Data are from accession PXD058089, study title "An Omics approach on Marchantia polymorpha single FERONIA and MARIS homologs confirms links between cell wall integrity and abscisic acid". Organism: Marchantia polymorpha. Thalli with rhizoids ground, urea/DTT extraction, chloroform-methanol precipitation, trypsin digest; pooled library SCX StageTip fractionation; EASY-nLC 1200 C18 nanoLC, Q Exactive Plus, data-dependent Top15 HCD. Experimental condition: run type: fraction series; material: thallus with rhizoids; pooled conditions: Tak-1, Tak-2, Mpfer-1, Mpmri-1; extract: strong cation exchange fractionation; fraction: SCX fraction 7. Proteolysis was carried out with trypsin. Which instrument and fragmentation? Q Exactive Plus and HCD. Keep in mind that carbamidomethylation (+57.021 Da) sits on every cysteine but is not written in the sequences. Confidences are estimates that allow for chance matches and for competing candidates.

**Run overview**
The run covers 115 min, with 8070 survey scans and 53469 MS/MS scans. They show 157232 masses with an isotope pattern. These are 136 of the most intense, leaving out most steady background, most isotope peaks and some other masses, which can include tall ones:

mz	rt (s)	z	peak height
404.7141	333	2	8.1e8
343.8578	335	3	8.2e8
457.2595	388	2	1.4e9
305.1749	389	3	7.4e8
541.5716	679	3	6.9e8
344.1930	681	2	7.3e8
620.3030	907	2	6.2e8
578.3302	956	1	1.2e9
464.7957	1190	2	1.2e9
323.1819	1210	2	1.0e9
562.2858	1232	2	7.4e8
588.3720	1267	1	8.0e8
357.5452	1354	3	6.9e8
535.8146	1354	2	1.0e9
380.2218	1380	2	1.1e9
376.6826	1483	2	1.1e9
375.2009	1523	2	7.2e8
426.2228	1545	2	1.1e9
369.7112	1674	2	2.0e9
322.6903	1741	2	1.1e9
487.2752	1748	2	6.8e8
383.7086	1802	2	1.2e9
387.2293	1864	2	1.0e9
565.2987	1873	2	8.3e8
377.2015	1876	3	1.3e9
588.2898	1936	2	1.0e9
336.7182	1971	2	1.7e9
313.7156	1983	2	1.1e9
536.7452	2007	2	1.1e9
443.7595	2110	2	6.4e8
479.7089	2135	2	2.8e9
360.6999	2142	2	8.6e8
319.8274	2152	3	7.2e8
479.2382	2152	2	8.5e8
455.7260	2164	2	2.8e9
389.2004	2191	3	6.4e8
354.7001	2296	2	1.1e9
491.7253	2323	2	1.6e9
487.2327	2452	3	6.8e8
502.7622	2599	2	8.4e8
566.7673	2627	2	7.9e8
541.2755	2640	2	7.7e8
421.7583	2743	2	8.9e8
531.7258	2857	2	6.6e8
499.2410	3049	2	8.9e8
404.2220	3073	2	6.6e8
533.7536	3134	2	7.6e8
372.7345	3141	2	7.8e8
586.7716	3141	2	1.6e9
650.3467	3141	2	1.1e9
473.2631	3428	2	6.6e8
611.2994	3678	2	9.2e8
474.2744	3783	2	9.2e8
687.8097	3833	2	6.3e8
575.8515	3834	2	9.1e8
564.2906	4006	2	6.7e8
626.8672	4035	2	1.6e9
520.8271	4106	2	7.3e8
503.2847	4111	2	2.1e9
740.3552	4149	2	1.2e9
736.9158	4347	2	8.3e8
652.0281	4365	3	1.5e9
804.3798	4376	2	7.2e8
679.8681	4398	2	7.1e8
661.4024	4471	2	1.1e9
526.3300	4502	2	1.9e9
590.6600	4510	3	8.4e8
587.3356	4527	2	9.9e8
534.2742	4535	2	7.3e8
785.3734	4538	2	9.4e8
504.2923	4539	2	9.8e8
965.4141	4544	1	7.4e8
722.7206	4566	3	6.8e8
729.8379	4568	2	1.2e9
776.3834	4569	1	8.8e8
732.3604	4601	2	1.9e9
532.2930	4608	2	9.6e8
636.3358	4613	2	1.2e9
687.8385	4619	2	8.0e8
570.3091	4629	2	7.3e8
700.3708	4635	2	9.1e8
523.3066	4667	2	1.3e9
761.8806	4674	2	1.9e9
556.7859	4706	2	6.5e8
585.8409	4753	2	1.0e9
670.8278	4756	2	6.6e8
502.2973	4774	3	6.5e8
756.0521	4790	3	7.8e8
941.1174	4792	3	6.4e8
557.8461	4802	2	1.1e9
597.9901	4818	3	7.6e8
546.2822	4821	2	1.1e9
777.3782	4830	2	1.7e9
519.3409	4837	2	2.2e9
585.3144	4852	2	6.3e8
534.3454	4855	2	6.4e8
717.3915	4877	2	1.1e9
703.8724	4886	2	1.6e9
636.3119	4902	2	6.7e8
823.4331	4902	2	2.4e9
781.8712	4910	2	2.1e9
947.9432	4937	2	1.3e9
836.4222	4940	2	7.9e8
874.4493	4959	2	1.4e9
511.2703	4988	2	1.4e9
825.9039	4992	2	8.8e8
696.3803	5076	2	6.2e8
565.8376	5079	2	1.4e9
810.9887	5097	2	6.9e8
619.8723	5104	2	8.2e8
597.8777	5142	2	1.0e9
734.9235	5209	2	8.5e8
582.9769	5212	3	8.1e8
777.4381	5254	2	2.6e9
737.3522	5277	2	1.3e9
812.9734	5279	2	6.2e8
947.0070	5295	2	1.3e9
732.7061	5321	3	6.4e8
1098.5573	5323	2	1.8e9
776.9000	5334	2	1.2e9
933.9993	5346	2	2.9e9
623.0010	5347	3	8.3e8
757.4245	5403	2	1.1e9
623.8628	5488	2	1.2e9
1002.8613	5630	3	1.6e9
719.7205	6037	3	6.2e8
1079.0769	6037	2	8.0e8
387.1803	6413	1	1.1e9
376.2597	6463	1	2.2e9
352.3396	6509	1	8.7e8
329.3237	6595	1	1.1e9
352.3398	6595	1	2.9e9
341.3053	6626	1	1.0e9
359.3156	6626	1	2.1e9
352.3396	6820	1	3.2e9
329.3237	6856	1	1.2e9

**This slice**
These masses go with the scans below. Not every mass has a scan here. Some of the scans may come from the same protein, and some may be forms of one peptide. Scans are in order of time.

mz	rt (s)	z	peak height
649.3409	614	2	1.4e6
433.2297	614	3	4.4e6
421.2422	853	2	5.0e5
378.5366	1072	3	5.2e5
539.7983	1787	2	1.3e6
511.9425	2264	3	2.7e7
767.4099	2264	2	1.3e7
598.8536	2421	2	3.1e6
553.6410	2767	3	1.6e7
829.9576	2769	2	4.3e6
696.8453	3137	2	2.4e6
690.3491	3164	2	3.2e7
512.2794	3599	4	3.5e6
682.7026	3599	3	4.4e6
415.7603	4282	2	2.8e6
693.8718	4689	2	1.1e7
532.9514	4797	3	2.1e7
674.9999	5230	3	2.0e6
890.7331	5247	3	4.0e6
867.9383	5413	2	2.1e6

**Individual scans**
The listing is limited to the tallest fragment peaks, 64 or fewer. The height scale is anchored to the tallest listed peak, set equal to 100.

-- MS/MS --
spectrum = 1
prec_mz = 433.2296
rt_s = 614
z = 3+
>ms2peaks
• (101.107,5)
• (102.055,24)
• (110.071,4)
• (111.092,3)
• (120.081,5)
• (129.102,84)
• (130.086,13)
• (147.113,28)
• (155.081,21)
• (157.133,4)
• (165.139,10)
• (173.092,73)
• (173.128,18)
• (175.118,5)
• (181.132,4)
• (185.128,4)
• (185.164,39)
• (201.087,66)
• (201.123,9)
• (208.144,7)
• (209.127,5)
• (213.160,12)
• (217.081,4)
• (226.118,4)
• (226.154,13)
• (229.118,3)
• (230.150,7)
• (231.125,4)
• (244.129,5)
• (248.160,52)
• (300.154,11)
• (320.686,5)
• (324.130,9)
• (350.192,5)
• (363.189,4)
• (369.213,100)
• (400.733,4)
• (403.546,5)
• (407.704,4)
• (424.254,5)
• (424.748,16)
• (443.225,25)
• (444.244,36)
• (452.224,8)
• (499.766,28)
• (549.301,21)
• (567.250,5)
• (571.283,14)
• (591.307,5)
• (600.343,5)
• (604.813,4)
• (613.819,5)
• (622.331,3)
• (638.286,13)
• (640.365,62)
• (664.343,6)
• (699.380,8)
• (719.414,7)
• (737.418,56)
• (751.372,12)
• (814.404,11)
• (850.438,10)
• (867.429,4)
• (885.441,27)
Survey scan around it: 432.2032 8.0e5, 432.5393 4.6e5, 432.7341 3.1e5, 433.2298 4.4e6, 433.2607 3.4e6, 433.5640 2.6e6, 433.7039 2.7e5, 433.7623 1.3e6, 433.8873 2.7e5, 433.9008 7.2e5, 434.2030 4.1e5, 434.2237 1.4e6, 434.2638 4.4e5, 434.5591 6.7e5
Proposed sequence: AEVIADKHADTK, 99%
Peak assignments: 101.107: imm(K), 102.055: imm(E), 110.071: imm(H), 129.102: y1-H2O+, 130.086: y1-NH3+, 147.113: y1+, 173.092: a2+, 201.087: b2+, 230.150: y2-H2O+, 248.160: y2+, 300.154: b3+, 324.130: internal HAD, 350.192: y6++, 363.189: y3+, 407.704: y7++, 443.225: y8++, 452.224: internal ADKH, 499.766: y9++, 549.301: y10++, 571.283: y5+, 604.813: y11-H2O++, 613.819: y11++, 699.380: y6+, 814.404: y7+, 867.429: y8-H2O+, 885.441: y8+

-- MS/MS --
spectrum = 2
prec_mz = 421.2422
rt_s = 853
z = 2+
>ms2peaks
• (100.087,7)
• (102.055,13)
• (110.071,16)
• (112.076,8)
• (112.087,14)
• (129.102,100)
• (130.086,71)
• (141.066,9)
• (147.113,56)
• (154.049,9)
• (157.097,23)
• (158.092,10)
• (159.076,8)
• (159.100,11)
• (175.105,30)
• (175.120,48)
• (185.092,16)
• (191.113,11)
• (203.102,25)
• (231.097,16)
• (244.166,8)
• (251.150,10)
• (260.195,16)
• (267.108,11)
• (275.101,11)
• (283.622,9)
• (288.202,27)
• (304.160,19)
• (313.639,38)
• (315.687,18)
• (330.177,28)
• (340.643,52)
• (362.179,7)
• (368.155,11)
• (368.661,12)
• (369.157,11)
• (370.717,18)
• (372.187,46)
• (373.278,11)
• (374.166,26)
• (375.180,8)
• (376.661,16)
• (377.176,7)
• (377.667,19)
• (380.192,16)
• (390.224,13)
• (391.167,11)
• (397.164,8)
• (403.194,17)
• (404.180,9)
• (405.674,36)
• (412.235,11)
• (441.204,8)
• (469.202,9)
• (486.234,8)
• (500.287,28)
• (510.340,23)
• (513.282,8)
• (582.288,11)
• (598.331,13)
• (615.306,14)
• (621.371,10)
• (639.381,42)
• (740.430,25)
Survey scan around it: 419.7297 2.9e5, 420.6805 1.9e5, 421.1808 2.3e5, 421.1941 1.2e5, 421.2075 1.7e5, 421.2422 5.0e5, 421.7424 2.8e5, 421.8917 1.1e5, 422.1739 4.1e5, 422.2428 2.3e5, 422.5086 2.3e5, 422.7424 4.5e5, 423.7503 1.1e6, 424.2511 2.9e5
Proposed sequence: TTEHLLK, 99%
Peak assignments: 102.055: imm(E), 110.071: imm(H), 129.102: y1-H2O+, 130.086: y1-NH3+, 147.113: y1+, 175.105: a2+, 185.092: b2-H2O+, 203.102: b2+, 260.195: y2+, 362.179: internal EHL-H2O, 368.155: internal TEH, 370.717: y6++, 373.278: y3+, 380.192: internal EHL, 412.235: parent-H2O++, 441.204: a4+, 469.202: b4+, 510.340: y4+, 582.288: b5+, 621.371: y5-H2O+, 639.381: y5+, 740.430: y6+

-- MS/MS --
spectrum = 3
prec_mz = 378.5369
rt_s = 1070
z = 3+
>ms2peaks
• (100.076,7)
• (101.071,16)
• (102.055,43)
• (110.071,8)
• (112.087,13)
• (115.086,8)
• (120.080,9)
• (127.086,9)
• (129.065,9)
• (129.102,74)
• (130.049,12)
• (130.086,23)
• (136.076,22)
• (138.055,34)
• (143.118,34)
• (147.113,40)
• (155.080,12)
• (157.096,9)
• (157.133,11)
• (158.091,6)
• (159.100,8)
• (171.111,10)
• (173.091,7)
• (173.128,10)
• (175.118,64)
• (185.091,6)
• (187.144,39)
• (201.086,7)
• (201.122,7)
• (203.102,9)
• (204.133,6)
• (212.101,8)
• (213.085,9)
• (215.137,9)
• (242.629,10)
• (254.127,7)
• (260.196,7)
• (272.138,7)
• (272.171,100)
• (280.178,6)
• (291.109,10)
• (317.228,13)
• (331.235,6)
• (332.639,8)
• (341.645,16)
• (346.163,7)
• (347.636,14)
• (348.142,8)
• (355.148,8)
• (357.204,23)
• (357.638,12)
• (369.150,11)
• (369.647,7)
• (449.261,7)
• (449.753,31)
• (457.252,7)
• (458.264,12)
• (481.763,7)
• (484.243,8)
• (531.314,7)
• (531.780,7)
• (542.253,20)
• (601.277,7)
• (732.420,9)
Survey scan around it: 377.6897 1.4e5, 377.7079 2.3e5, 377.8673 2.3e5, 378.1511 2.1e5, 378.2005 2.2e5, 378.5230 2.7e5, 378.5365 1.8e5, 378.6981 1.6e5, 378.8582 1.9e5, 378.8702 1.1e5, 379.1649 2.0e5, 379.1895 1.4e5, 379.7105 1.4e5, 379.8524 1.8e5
Proposed sequence: unassigned

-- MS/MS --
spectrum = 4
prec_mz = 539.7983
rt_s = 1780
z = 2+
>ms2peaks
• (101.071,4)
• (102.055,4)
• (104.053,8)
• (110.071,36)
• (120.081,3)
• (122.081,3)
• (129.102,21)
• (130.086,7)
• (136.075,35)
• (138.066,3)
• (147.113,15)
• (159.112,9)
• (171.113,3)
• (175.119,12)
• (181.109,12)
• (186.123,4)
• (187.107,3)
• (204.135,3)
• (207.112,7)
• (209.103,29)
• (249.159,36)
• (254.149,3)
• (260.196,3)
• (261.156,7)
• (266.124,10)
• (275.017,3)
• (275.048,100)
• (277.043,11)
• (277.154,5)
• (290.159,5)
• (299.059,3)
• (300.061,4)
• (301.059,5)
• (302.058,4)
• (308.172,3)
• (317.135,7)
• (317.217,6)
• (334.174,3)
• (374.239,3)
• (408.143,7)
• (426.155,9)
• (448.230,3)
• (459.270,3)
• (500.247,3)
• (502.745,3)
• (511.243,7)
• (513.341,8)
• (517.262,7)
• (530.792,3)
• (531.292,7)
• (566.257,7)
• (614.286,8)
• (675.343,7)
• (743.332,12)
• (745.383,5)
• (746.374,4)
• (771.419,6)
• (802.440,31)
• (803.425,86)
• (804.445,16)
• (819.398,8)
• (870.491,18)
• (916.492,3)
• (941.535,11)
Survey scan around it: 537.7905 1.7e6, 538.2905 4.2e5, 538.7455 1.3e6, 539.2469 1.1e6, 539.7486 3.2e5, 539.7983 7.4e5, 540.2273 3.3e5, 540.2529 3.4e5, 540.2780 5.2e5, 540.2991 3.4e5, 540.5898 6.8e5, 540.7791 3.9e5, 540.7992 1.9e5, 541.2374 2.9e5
Proposed sequence: HAVEEPVGIK, 99%
Peak assignments: 102.055: imm(E), 110.071: imm(H), 129.102: y1-H2O+, 130.086: y1-NH3+, 147.113: y1+, 181.109: a2+, 209.103: b2+, 254.149: internal PVG, 260.196: y2+, 290.159: b3-H2O+, 308.172: b3+, 317.217: y3+, 513.341: y5+, 530.792: parent-H2O++, 566.257: b5+, 771.419: y7+, 819.398: b8+, 870.491: y8+, 941.535: y9+
Further peaks fit a co-eluting peptide: VREDNEMNQEIGGK [z=3] - 204.135: y2+, 261.156: y3+, 374.239: y4+, 500.247: b4+, 614.286: b5+, 743.332: b6+, 745.383: y7+

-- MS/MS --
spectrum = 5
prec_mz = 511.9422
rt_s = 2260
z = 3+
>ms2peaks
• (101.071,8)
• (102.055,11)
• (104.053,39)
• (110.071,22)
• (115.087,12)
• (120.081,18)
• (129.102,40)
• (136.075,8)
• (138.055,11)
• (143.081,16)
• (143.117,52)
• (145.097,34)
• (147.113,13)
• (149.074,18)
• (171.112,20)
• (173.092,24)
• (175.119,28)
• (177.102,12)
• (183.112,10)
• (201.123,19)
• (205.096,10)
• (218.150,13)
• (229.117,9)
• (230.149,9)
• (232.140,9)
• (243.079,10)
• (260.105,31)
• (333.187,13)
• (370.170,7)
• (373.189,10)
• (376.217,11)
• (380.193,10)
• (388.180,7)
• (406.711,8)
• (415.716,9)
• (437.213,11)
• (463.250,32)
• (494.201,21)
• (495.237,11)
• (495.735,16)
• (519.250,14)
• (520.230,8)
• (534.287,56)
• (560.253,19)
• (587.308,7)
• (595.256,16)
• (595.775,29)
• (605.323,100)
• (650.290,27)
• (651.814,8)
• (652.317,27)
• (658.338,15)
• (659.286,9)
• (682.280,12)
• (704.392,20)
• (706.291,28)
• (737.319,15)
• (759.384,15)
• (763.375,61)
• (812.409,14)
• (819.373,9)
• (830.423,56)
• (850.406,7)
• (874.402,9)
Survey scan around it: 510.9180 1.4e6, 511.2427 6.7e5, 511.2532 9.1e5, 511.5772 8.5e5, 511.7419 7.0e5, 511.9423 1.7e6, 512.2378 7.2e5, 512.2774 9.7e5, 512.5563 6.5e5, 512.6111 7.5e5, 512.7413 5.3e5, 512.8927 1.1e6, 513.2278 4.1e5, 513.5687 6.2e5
Proposed sequence: TATKVEEAVAASSAAK, 99%
Peak assignments: 102.055: imm(E), 129.102: y1-H2O+, 145.097: y3++, 147.113: y1+, 173.092: b2+, 201.123: y2-NH3+, 218.150: y2+, 376.217: y4+, 380.193: b7++, 406.711: b8-H2O++, 415.716: b8++, 463.250: y5+, 534.287: y6+, 587.308: y7-H2O+, 605.323: y7+, 704.392: y8+, 759.384: b7+, 812.409: b8-H2O+, 830.423: b8+

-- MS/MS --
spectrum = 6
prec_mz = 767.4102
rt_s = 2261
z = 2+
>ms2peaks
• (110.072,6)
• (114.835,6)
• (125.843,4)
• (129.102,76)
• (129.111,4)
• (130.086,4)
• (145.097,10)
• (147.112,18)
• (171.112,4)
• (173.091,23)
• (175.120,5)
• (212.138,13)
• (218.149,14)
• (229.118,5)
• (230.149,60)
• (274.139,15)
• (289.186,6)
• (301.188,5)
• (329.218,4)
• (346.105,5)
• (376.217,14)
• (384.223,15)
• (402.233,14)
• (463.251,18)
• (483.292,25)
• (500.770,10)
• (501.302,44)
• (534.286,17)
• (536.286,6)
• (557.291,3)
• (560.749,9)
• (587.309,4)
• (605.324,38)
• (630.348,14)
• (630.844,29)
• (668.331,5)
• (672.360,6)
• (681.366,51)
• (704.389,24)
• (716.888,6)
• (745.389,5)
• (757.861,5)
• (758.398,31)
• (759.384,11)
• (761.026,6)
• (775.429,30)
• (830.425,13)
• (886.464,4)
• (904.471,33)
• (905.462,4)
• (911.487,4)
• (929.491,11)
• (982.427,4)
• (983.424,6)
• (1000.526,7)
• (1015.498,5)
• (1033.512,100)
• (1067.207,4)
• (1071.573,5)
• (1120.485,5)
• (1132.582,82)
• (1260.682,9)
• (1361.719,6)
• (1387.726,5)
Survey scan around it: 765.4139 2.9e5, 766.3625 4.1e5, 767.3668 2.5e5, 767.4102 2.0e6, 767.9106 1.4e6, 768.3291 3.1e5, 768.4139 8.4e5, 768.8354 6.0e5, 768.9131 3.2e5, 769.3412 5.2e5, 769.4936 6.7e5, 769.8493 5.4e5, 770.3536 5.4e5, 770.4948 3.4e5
Same neutral mass as scan 5, at another charge and at about the same time. The peaks in common include that scan's b8+, y1+, y2+, y4+, y5+, y6+, y7+ and y8+.
Proposed sequence: TATKVEEAVAASSAAK, 99%
Peak assignments: 129.102: y1-H2O+, 130.086: y1-NH3+, 145.097: a2+, 147.112: y1+, 171.112: internal AV, 173.091: b2+, 212.138: internal TK-H2O, 218.149: y2+, 229.118: internal VE, 230.149: internal TK, 274.139: b3+, 289.186: y3+, 301.188: internal ATK, 329.218: internal TKV, 376.217: y4+, 384.223: b4-H2O+, 402.233: b4+, 463.251: y5+, 483.292: b5-H2O+, 500.770: b10++, 501.302: b5+, 534.286: y6+, 536.286: b11++, 587.309: y7-H2O+, 605.324: y7+, 630.348: b6+, 630.844: y13++, 672.360: y14-H2O++, 681.366: y14++, 704.389: y8+, 716.888: y15++, 758.398: parent-H2O++, 759.384: b7+, 775.429: y9+, 830.425: b8+, 886.464: y10-H2O+, 904.471: y10+, 911.487: b9-H2O+, 929.491: b9+, 1000.526: b10+, 1015.498: y11-H2O+, 1033.512: y11+, 1071.573: b11+, 1132.582: y12+, 1260.682: y13+, 1361.719: y14+

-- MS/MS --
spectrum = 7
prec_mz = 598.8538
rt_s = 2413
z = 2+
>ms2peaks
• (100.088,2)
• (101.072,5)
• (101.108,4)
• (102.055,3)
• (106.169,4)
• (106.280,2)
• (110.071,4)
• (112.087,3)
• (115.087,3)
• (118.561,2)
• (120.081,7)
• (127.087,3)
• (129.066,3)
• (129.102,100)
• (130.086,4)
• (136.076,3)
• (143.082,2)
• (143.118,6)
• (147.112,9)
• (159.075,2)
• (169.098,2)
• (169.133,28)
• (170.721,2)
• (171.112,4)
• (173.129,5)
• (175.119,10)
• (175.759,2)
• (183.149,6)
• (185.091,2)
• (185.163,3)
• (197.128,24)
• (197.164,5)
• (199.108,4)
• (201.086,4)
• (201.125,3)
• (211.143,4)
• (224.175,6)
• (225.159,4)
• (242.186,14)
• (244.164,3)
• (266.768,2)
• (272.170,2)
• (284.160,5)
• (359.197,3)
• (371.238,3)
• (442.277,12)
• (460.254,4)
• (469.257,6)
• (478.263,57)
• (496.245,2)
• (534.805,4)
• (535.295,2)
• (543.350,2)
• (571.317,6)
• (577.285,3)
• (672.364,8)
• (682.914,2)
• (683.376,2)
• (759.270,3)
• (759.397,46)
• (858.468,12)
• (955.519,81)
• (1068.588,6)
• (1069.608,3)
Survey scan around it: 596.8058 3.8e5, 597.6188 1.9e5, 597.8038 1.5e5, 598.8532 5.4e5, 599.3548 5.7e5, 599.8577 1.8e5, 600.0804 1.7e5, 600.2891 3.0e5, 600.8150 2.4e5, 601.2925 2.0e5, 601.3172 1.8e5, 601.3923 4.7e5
Proposed sequence: KLPVSTEAPVR, 99%
Peak assignments: 101.108: a1+, 102.055: imm(E), 112.087: imm(R-NH3), 169.098: internal AP, 169.133: internal PV-CO, 175.119: y1+, 183.149: internal LP-CO, 197.128: internal PV, 201.086: internal EA, 211.143: internal LP, 224.175: b2-H2O+, 225.159: b2-NH3+, 242.186: b2+, 284.160: internal PVS, 371.238: y3+, 442.277: y4+, 469.257: y9-H2O++, 478.263: y9++, 534.805: y10++, 571.317: y5+, 672.364: y6+, 759.397: y7+, 858.468: y8+, 955.519: y9+

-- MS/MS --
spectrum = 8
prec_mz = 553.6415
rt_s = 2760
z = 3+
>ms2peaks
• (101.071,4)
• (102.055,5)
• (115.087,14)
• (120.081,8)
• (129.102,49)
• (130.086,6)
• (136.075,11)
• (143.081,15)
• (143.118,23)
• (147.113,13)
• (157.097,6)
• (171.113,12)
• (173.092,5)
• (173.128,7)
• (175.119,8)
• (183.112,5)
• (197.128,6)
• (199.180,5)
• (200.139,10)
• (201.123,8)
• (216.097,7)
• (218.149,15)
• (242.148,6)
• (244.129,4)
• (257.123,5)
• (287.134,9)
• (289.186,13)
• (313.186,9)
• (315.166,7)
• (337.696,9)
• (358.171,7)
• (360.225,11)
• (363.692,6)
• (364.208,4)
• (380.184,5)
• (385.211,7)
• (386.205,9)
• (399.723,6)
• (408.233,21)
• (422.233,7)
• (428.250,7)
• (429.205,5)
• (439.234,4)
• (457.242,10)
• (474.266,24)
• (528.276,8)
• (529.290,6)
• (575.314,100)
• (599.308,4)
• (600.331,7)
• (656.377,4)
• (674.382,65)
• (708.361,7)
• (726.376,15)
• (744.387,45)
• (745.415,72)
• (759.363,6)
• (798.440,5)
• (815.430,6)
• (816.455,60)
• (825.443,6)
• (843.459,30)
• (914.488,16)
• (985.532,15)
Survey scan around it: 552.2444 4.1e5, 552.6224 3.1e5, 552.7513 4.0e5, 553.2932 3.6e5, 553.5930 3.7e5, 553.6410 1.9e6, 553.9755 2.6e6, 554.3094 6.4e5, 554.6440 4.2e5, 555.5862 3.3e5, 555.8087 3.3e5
Proposed sequence: AKEVTASGVAAVTNAAAK, 99%
Peak assignments: 102.055: imm(E), 115.087: internal AA-CO, 129.102: y1-H2O+, 130.086: y1-NH3+, 143.081: internal AA, 143.118: internal VA-CO, 147.113: y1+, 157.097: internal GV, 171.113: internal VA, 173.092: internal TA, 183.112: b2-NH3+, 200.139: b2+, 201.123: y2-NH3+, 216.097: internal TN, 218.149: y2+, 242.148: internal VAA, 244.129: internal SGV, 257.123: internal NAA, 287.134: internal TNA, 289.186: y3+, 315.166: internal VTN, 337.696: y7++, 358.171: internal TNAA, 360.225: y4+, 363.692: b8-H2O++, 364.208: y8-H2O++, 386.205: internal AVTN, 399.723: y9-H2O++, 422.233: b9++, 428.250: b4+, 457.242: y5-NH3+, 474.266: y5+, 575.314: y6+, 600.331: b6+, 656.377: y7-H2O+, 674.382: y7+, 726.376: b8-H2O+, 744.387: b8+, 745.415: y8+, 798.440: y9-H2O+, 816.455: y9+, 825.443: b9-H2O+, 843.459: b9+, 914.488: b10+, 985.532: b11+

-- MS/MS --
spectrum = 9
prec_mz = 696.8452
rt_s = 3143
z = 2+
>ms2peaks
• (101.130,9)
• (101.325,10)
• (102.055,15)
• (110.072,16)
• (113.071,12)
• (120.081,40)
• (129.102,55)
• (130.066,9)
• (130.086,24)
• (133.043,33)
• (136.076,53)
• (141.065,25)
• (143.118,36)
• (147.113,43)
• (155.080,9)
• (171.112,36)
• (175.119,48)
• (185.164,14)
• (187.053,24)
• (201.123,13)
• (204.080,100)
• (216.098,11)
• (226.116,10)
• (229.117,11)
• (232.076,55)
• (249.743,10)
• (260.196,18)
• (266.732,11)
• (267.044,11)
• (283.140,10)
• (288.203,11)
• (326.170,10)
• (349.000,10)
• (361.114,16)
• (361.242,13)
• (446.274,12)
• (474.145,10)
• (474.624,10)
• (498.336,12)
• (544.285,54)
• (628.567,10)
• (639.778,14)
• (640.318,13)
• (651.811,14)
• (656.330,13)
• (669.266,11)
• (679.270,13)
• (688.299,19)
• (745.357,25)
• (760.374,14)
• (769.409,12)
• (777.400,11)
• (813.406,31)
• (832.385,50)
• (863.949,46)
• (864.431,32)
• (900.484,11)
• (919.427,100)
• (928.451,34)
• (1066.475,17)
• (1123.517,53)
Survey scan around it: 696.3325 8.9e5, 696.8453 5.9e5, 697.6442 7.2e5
Proposed sequence: GLVGFSSSNPGTNR, 99%
Peak assignments: 120.081: imm(F), 143.118: a2+, 171.112: b2+, 175.119: y1+, 544.285: y5+, 640.318: y6-H2O+, 745.357: y7+, 832.385: y8+, 919.427: y9+, 928.451: b10-H2O+, 1066.475: y10+, 1123.517: y11+

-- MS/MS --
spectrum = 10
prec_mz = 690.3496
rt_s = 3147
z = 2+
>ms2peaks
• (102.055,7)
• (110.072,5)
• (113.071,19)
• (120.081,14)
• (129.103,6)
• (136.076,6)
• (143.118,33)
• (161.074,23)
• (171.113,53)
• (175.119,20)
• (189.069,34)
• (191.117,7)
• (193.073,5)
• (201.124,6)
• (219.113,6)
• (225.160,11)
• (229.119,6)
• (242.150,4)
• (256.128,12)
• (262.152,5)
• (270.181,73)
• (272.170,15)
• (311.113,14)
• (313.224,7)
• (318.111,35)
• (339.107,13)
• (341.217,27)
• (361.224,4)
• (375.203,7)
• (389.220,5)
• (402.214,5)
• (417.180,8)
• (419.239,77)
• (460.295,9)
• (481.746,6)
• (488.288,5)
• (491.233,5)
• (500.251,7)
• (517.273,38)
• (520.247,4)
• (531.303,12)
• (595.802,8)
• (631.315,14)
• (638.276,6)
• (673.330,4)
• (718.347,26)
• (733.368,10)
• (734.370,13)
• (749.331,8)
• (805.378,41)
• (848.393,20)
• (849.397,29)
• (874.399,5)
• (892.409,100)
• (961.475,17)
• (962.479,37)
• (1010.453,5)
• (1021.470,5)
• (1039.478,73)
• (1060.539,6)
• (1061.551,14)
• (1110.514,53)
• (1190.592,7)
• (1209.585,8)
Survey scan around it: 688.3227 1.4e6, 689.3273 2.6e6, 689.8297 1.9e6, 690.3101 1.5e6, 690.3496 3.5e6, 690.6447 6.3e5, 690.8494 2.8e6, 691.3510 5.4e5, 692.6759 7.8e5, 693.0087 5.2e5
Proposed sequence: GIVAFSSSNPGTSR, 99%
Peak assignments: 120.081: imm(F), 143.118: a2+, 171.113: b2+, 175.119: y1+, 191.117: internal AF-CO, 219.113: internal AF, 256.128: internal PGT, 262.152: y2+, 270.181: b3+, 313.224: a4+, 341.217: b4+, 488.288: b5+, 500.251: y5-NH3+, 517.273: y5+, 520.247: y10++, 631.315: y6+, 718.347: y7+, 805.378: y8+, 874.399: y9-H2O+, 892.409: y9+, 1021.470: y10-H2O+, 1039.478: y10+, 1110.514: y11+, 1209.585: y12+

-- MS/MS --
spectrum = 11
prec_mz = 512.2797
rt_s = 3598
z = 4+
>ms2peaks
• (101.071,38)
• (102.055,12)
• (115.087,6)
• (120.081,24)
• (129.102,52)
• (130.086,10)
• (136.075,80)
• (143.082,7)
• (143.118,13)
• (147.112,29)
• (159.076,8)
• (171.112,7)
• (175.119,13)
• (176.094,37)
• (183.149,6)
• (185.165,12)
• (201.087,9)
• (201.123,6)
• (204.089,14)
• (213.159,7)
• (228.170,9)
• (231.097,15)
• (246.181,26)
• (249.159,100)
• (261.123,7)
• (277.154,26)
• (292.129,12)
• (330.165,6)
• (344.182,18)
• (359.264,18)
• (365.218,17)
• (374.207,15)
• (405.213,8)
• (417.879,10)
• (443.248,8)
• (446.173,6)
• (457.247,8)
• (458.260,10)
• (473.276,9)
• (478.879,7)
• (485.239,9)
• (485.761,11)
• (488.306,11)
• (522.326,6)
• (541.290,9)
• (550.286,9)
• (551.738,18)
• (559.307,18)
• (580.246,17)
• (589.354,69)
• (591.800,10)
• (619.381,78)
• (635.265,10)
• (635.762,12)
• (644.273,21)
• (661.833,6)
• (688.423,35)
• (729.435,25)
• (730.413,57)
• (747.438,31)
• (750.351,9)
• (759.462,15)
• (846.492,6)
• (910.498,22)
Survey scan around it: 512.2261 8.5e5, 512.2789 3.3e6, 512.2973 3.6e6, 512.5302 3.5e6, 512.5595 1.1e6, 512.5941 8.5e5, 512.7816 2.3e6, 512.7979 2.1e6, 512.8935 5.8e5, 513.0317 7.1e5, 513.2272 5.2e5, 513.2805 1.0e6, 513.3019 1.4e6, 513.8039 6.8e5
Proposed sequence: KVTETPKDAETSAVTELVK, 99%
Peak assignments: 102.055: imm(E), 129.102: y1-H2O+, 130.086: y1-NH3+, 147.112: y1+, 228.170: b2+, 246.181: y2+, 330.165: internal VTE, 344.182: internal TEL, 359.264: y3+, 443.248: internal VTEL, 458.260: b4+, 485.761: b9++, 488.306: y4+, 550.286: b10++, 559.307: b5+, 589.354: y5+, 591.800: b11-H2O++, 688.423: y6+, 759.462: y7+, 846.492: y8+
Further peaks fit a co-eluting peptide: LYQPYLVK [z=2] - 277.154: b2+, 405.213: b3+, 522.326: y4+, 619.381: y5+, 747.438: y6+, 910.498: y7+

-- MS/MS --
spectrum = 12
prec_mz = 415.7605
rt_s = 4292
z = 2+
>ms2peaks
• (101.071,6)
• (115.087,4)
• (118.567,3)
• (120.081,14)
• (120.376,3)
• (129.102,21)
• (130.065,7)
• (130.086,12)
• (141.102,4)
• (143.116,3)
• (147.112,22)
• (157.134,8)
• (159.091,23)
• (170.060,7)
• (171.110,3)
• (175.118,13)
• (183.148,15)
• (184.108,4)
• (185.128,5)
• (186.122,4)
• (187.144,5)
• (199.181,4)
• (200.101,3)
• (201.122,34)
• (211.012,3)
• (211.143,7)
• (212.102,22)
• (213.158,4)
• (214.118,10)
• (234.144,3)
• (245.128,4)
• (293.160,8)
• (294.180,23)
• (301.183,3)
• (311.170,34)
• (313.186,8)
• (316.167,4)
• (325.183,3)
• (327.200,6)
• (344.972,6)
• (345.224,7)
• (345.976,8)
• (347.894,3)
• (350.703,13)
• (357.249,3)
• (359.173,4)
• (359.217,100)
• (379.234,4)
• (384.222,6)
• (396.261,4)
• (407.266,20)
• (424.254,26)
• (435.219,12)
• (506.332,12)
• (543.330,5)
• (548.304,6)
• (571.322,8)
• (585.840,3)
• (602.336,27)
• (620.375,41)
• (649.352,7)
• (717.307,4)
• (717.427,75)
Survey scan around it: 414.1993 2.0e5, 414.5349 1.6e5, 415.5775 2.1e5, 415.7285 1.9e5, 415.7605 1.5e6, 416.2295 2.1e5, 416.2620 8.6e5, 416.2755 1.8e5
Proposed sequence: LPNVLFK, 99%
Peak assignments: 120.081: imm(F), 129.102: y1-H2O+, 130.086: y1-NH3+, 147.112: y1+, 183.148: a2+, 184.108: internal PN-CO, 186.122: internal NV-CO, 211.143: b2+, 212.102: internal PN, 213.158: internal VL, 214.118: internal NV, 294.180: y2+, 311.170: internal PNV, 325.183: b3+, 327.200: internal NVL, 350.703: y6-NH3++, 359.217: y6++, 396.261: a4+, 407.266: y3+, 424.254: b4+, 506.332: y4+, 571.322: internal PNVLF, 620.375: y5+, 717.427: y6+

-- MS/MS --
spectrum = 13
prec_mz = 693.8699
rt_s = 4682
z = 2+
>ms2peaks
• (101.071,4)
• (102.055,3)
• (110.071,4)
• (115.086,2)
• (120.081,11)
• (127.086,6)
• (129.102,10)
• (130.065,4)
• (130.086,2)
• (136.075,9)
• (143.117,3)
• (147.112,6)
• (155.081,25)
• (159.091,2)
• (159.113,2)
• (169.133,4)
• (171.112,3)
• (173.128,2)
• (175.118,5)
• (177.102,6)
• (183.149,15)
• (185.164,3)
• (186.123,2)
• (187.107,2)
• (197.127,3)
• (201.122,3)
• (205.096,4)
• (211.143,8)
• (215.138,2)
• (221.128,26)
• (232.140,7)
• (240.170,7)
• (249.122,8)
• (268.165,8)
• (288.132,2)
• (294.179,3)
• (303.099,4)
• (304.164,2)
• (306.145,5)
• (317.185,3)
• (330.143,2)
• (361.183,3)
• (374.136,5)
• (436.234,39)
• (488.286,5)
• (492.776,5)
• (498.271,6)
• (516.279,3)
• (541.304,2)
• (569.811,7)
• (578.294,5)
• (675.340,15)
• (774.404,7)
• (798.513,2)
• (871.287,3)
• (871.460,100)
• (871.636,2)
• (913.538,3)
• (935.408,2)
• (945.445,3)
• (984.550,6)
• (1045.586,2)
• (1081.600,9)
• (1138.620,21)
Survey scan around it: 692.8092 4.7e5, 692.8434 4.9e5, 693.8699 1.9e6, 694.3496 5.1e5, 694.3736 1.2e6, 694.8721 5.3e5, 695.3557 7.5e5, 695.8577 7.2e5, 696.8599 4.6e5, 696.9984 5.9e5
Proposed sequence: TFGPLPVSNIEGR, 99%
Peak assignments: 102.055: imm(E), 120.081: imm(F), 127.086: internal GP-CO, 155.081: internal GP, 159.113: internal VS-CO, 169.133: internal PV-CO, 175.118: y1+, 177.102: internal FG-CO, 183.149: internal PL-CO, 187.107: internal VS, 197.127: internal PV, 205.096: internal FG, 211.143: internal PL, 221.128: a2+, 232.140: y2+, 249.122: b2+, 268.165: internal GPL, 288.132: b3-H2O+, 306.145: b3+, 361.183: y3+, 436.234: y8++, 488.286: a5+, 492.776: y9++, 498.271: b5-H2O+, 516.279: b5+, 541.304: y10++, 569.811: y11++, 675.340: y6+, 774.404: y7+, 871.460: y8+, 984.550: y9+, 1081.600: y10+, 1138.620: y11+

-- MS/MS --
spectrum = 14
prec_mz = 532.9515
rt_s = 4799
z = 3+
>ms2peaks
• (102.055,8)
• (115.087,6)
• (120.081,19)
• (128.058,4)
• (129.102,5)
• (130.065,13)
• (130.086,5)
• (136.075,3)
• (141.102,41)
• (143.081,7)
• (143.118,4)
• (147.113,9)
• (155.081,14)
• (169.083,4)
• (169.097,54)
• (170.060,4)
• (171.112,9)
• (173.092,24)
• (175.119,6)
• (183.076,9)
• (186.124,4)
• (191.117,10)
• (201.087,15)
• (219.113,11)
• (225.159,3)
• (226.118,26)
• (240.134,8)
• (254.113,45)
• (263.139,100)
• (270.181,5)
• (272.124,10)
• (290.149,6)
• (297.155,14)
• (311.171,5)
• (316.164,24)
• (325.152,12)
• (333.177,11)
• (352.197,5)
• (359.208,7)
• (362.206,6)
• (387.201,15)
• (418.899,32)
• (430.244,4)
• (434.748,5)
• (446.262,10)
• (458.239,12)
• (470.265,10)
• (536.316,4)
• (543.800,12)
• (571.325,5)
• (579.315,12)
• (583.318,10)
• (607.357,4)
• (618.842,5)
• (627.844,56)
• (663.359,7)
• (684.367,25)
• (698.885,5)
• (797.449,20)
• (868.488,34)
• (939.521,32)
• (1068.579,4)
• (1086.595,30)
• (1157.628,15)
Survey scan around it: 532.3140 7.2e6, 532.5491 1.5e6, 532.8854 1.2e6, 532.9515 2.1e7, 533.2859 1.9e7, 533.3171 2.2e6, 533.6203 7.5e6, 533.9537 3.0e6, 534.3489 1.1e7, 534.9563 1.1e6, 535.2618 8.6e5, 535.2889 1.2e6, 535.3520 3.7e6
Proposed sequence: EAAAPAFAALTHLGEK, 99%
Peak assignments: 102.055: a1+, 115.087: internal AA-CO, 120.081: imm(F), 129.102: y1-H2O+, 130.086: y1-NH3+, 141.102: internal AP-CO, 143.081: internal AA, 143.118: internal LG-CO, 147.113: y1+, 169.097: internal AP, 171.112: internal LG, 173.092: a2+, 183.076: b2-H2O+, 191.117: internal AF-CO, 201.087: b2+, 219.113: internal AF, 240.134: internal AAP, 254.113: b3-H2O+, 272.124: b3+, 290.149: internal AFA, 311.171: internal AAAP, 316.164: internal PAF, 325.152: b4-H2O+, 333.177: y3+, 352.197: internal LTH, 387.201: internal APAF, 434.748: y8++, 446.262: y4+, 458.239: internal PAFAA, 470.265: y9++, 543.800: y10++, 571.325: internal PAFAAL, 579.315: y11++, 583.318: y5+, 618.842: y12-H2O++, 627.844: y12++, 663.359: y13++, 684.367: y6+, 698.885: y14++, 797.449: y7+, 868.488: y8+, 939.521: y9+, 1068.579: y10-H2O+, 1086.595: y10+, 1157.628: y11+

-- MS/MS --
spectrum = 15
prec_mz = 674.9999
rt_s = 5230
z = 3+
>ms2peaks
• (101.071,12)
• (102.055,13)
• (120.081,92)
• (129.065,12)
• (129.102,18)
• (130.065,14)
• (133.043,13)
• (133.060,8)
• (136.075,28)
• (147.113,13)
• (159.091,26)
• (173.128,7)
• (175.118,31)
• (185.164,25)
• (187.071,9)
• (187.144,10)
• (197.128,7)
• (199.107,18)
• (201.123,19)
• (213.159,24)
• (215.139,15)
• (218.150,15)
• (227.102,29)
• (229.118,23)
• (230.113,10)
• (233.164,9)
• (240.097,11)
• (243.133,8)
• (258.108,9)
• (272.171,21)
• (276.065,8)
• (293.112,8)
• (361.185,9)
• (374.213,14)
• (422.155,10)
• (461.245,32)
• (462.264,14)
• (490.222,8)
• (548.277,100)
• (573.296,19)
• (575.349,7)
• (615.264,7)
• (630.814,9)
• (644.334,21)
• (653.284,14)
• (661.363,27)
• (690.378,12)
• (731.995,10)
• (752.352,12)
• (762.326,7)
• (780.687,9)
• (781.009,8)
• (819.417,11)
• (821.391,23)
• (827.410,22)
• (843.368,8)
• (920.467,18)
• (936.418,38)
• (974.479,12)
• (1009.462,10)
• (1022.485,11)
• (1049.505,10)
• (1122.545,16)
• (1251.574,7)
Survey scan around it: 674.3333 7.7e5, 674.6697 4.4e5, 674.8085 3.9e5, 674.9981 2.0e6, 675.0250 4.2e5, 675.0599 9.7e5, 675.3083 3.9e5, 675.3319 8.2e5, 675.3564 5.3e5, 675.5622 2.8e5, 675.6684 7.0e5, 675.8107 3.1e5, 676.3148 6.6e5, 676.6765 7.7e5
Proposed sequence: IVLEENEFLDCLSSAQR, 99%
Peak assignments: 101.071: imm(Q), 102.055: imm(E), 120.081: imm(F), 133.043: imm(C(cam)), 173.128: internal LS-CO, 175.118: y1+, 185.164: a2+, 201.123: internal LS, 213.159: b2+, 215.139: internal LE-CO, 229.118: internal LD, 243.133: internal LE, 276.065: internal DC, 374.213: y3+, 461.245: y4+, 548.277: y5+, 644.334: y6-NH3+, 661.363: y6+, 821.391: y7+, 827.410: b7+, 936.418: y8+, 974.479: b8+, 1049.505: y9+

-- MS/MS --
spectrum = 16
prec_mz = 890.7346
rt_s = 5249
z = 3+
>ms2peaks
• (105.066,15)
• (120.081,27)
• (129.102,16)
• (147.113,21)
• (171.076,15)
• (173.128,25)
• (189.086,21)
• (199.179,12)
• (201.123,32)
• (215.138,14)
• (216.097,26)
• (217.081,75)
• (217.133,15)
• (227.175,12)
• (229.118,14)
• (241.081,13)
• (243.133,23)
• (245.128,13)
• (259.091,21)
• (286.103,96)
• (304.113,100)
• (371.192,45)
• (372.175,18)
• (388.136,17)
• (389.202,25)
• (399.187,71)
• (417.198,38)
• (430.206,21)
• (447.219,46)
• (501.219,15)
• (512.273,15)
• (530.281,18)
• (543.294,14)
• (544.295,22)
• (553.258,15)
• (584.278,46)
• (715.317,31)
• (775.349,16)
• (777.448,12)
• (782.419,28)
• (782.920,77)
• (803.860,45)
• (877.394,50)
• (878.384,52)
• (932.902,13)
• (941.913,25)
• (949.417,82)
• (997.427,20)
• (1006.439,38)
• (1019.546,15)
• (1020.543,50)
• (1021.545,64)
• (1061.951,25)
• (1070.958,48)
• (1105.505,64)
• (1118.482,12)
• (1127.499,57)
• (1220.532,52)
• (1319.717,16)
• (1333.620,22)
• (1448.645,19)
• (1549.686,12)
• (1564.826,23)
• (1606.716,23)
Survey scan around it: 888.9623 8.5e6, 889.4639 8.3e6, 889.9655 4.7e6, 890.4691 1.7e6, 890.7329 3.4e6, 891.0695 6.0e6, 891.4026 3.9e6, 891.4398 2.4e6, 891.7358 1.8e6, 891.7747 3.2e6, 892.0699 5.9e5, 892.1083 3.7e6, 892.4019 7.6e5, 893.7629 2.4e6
Proposed sequence: TDSILEEEFGTDLDGVAYMHGQDK, 99%
Peak assignments: 120.081: imm(F), 129.102: y1-H2O+, 147.113: y1+, 173.128: internal SI-CO, 189.086: a2+, 199.179: internal IL-CO, 201.123: internal SI, 215.138: internal LE-CO, 217.081: b2+, 227.175: internal IL, 229.118: internal DL, 241.081: internal EE-H2O, 243.133: internal LE, 259.091: internal EE, 286.103: b3-H2O+, 304.113: b3+, 372.175: internal LEE, 388.136: internal EEE, 389.202: a4+, 399.187: b4-H2O+, 417.198: b4+, 447.219: y4+, 501.219: internal LEEE, 512.273: b5-H2O+, 530.281: b5+, 553.258: y10++, 584.278: y5+, 715.317: y6+, 775.349: y14++, 803.860: y15++, 877.394: y16++, 878.384: y7+, 932.902: y17-H2O++, 941.913: y17++, 949.417: y8+, 997.427: y18-H2O++, 1006.439: y18++, 1061.951: y19-H2O++, 1070.958: y19++, 1105.505: y10+, 1127.499: y20++, 1220.532: y11+, 1333.620: y12+, 1448.645: y13+, 1549.686: y14+, 1606.716: y15+

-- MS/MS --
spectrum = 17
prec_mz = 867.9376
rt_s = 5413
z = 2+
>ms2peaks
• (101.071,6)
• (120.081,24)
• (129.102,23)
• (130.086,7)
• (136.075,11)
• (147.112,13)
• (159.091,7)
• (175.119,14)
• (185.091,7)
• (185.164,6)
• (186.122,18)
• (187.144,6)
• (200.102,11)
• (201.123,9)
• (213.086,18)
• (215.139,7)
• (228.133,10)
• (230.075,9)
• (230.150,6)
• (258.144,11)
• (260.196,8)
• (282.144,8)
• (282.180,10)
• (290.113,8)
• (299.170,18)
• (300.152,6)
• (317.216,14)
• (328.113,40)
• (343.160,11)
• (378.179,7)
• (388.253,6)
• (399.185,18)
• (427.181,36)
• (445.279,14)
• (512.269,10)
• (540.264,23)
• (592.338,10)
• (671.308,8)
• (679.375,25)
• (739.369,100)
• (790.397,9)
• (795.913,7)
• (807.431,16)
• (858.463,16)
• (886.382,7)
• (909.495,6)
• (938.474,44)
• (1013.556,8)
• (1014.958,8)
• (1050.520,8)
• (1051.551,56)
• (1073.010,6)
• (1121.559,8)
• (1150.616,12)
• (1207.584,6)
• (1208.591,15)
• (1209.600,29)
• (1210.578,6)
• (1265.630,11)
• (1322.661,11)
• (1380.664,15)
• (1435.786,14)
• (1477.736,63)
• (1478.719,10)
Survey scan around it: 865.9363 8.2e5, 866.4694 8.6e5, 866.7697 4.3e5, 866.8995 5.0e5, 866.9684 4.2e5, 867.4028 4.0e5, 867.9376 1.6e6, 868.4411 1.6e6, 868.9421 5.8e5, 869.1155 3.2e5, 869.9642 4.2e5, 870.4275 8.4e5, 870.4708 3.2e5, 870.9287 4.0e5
Proposed sequence: SGIPDDVLMQSFGAGKL, 99%
Peak assignments: 101.071: imm(Q), 120.081: imm(F), 185.091: internal PD-CO, 186.122: internal GK, 213.086: internal PD, 230.150: a3+, 258.144: b3+, 260.196: y2+, 317.216: y3+, 328.113: internal PDD, 388.253: y4+, 427.181: internal PDDV, 445.279: y5+, 540.264: internal PDDVL, 592.338: y6+, 671.308: internal PDDVLM, 679.375: y7+, 739.369: y14++, 790.397: y8-NH3+, 795.913: y15++, 807.431: y8+, 938.474: y9+, 1051.551: y10+, 1150.616: y11+, 1380.664: y13+, 1477.736: y14+

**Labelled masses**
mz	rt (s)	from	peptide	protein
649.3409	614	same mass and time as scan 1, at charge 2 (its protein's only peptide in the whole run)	AEVIADKHADTK	Fe2OG dioxygenase domain-containing protein (A0AAF6B2N5) (rests on one peptide)
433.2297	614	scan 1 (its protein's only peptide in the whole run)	AEVIADKHADTK	Fe2OG dioxygenase domain-containing protein (A0AAF6B2N5) (rests on one peptide)
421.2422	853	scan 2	TTEHLLK	CRAL-TRIO domain-containing protein (A0A176WE05)
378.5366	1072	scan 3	not assigned	-
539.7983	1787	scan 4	HAVEEPVGIK	U2A'/phosphoprotein 32 family A C-terminal domain-containing protein (A0A176VQV7)
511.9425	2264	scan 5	TATKVEEAVAASSAAK	CRAL-TRIO domain-containing protein (A0A176WE05)
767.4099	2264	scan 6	TATKVEEAVAASSAAK	CRAL-TRIO domain-containing protein (A0A176WE05)
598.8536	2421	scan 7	KLPVSTEAPVR	CRAL-TRIO domain-containing protein (A0A176WE05)
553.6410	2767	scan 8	AKEVTASGVAAVTNAAAK	CRAL-TRIO domain-containing protein (A0A176WE05)
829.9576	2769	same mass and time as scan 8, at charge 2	AKEVTASGVAAVTNAAAK	CRAL-TRIO domain-containing protein (A0A176WE05)
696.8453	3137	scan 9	GLVGFSSSNPGTNR	a variant or close relative of Cupin type-1 domain-containing protein (A0A176VQJ5)
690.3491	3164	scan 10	GIVAFSSSNPGTSR	Cupin type-1 domain-containing protein (A0A176VQJ5)
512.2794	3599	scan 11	KVTETPKDAETSAVTELVK	CRAL-TRIO domain-containing protein (A0A176WE05)
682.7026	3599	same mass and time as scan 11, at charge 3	KVTETPKDAETSAVTELVK	CRAL-TRIO domain-containing protein (A0A176WE05)
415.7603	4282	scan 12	LPNVLFK	Cupin type-1 domain-containing protein (A0A176VQJ5)
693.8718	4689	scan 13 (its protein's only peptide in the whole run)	TFGPLPVSNIEGR	Peptidase S26 domain-containing protein (A0A176W907) (rests on one peptide)
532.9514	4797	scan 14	EAAAPAFAALTHLGEK	CRAL-TRIO domain-containing protein (A0A176WE05)
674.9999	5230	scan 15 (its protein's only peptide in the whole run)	IVLEENEFLDCLSSAQR	Methylcrotonoyl-CoA carboxylase subunit alpha, mitochondrial (A0A176W0T2) (rests on one peptide)
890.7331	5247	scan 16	TDSILEEEFGTDLDGVAYMHGQDK	CRAL-TRIO domain-containing protein (A0A176WE05)
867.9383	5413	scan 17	SGIPDDVLMQSFGAGKL	Cupin type-1 domain-containing protein (A0A176VQJ5)

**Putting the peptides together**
- Scans 2, 5, 6, 7, 8, 11, 14 and 16: 7 peptides of CRAL-TRIO domain-containing protein (AXG93_725s1190, A0A176WE05). These scans cover residues 6-21, 177-195, 287-302, 307-324, 478-501, 633-639 and 725-735 of its 769 residues.
- Scans 9, 10, 12 and 17: 4 peptides of Cupin type-1 domain-containing protein (AXG93_1953s1400, A0A176VQJ5) or of its close relatives.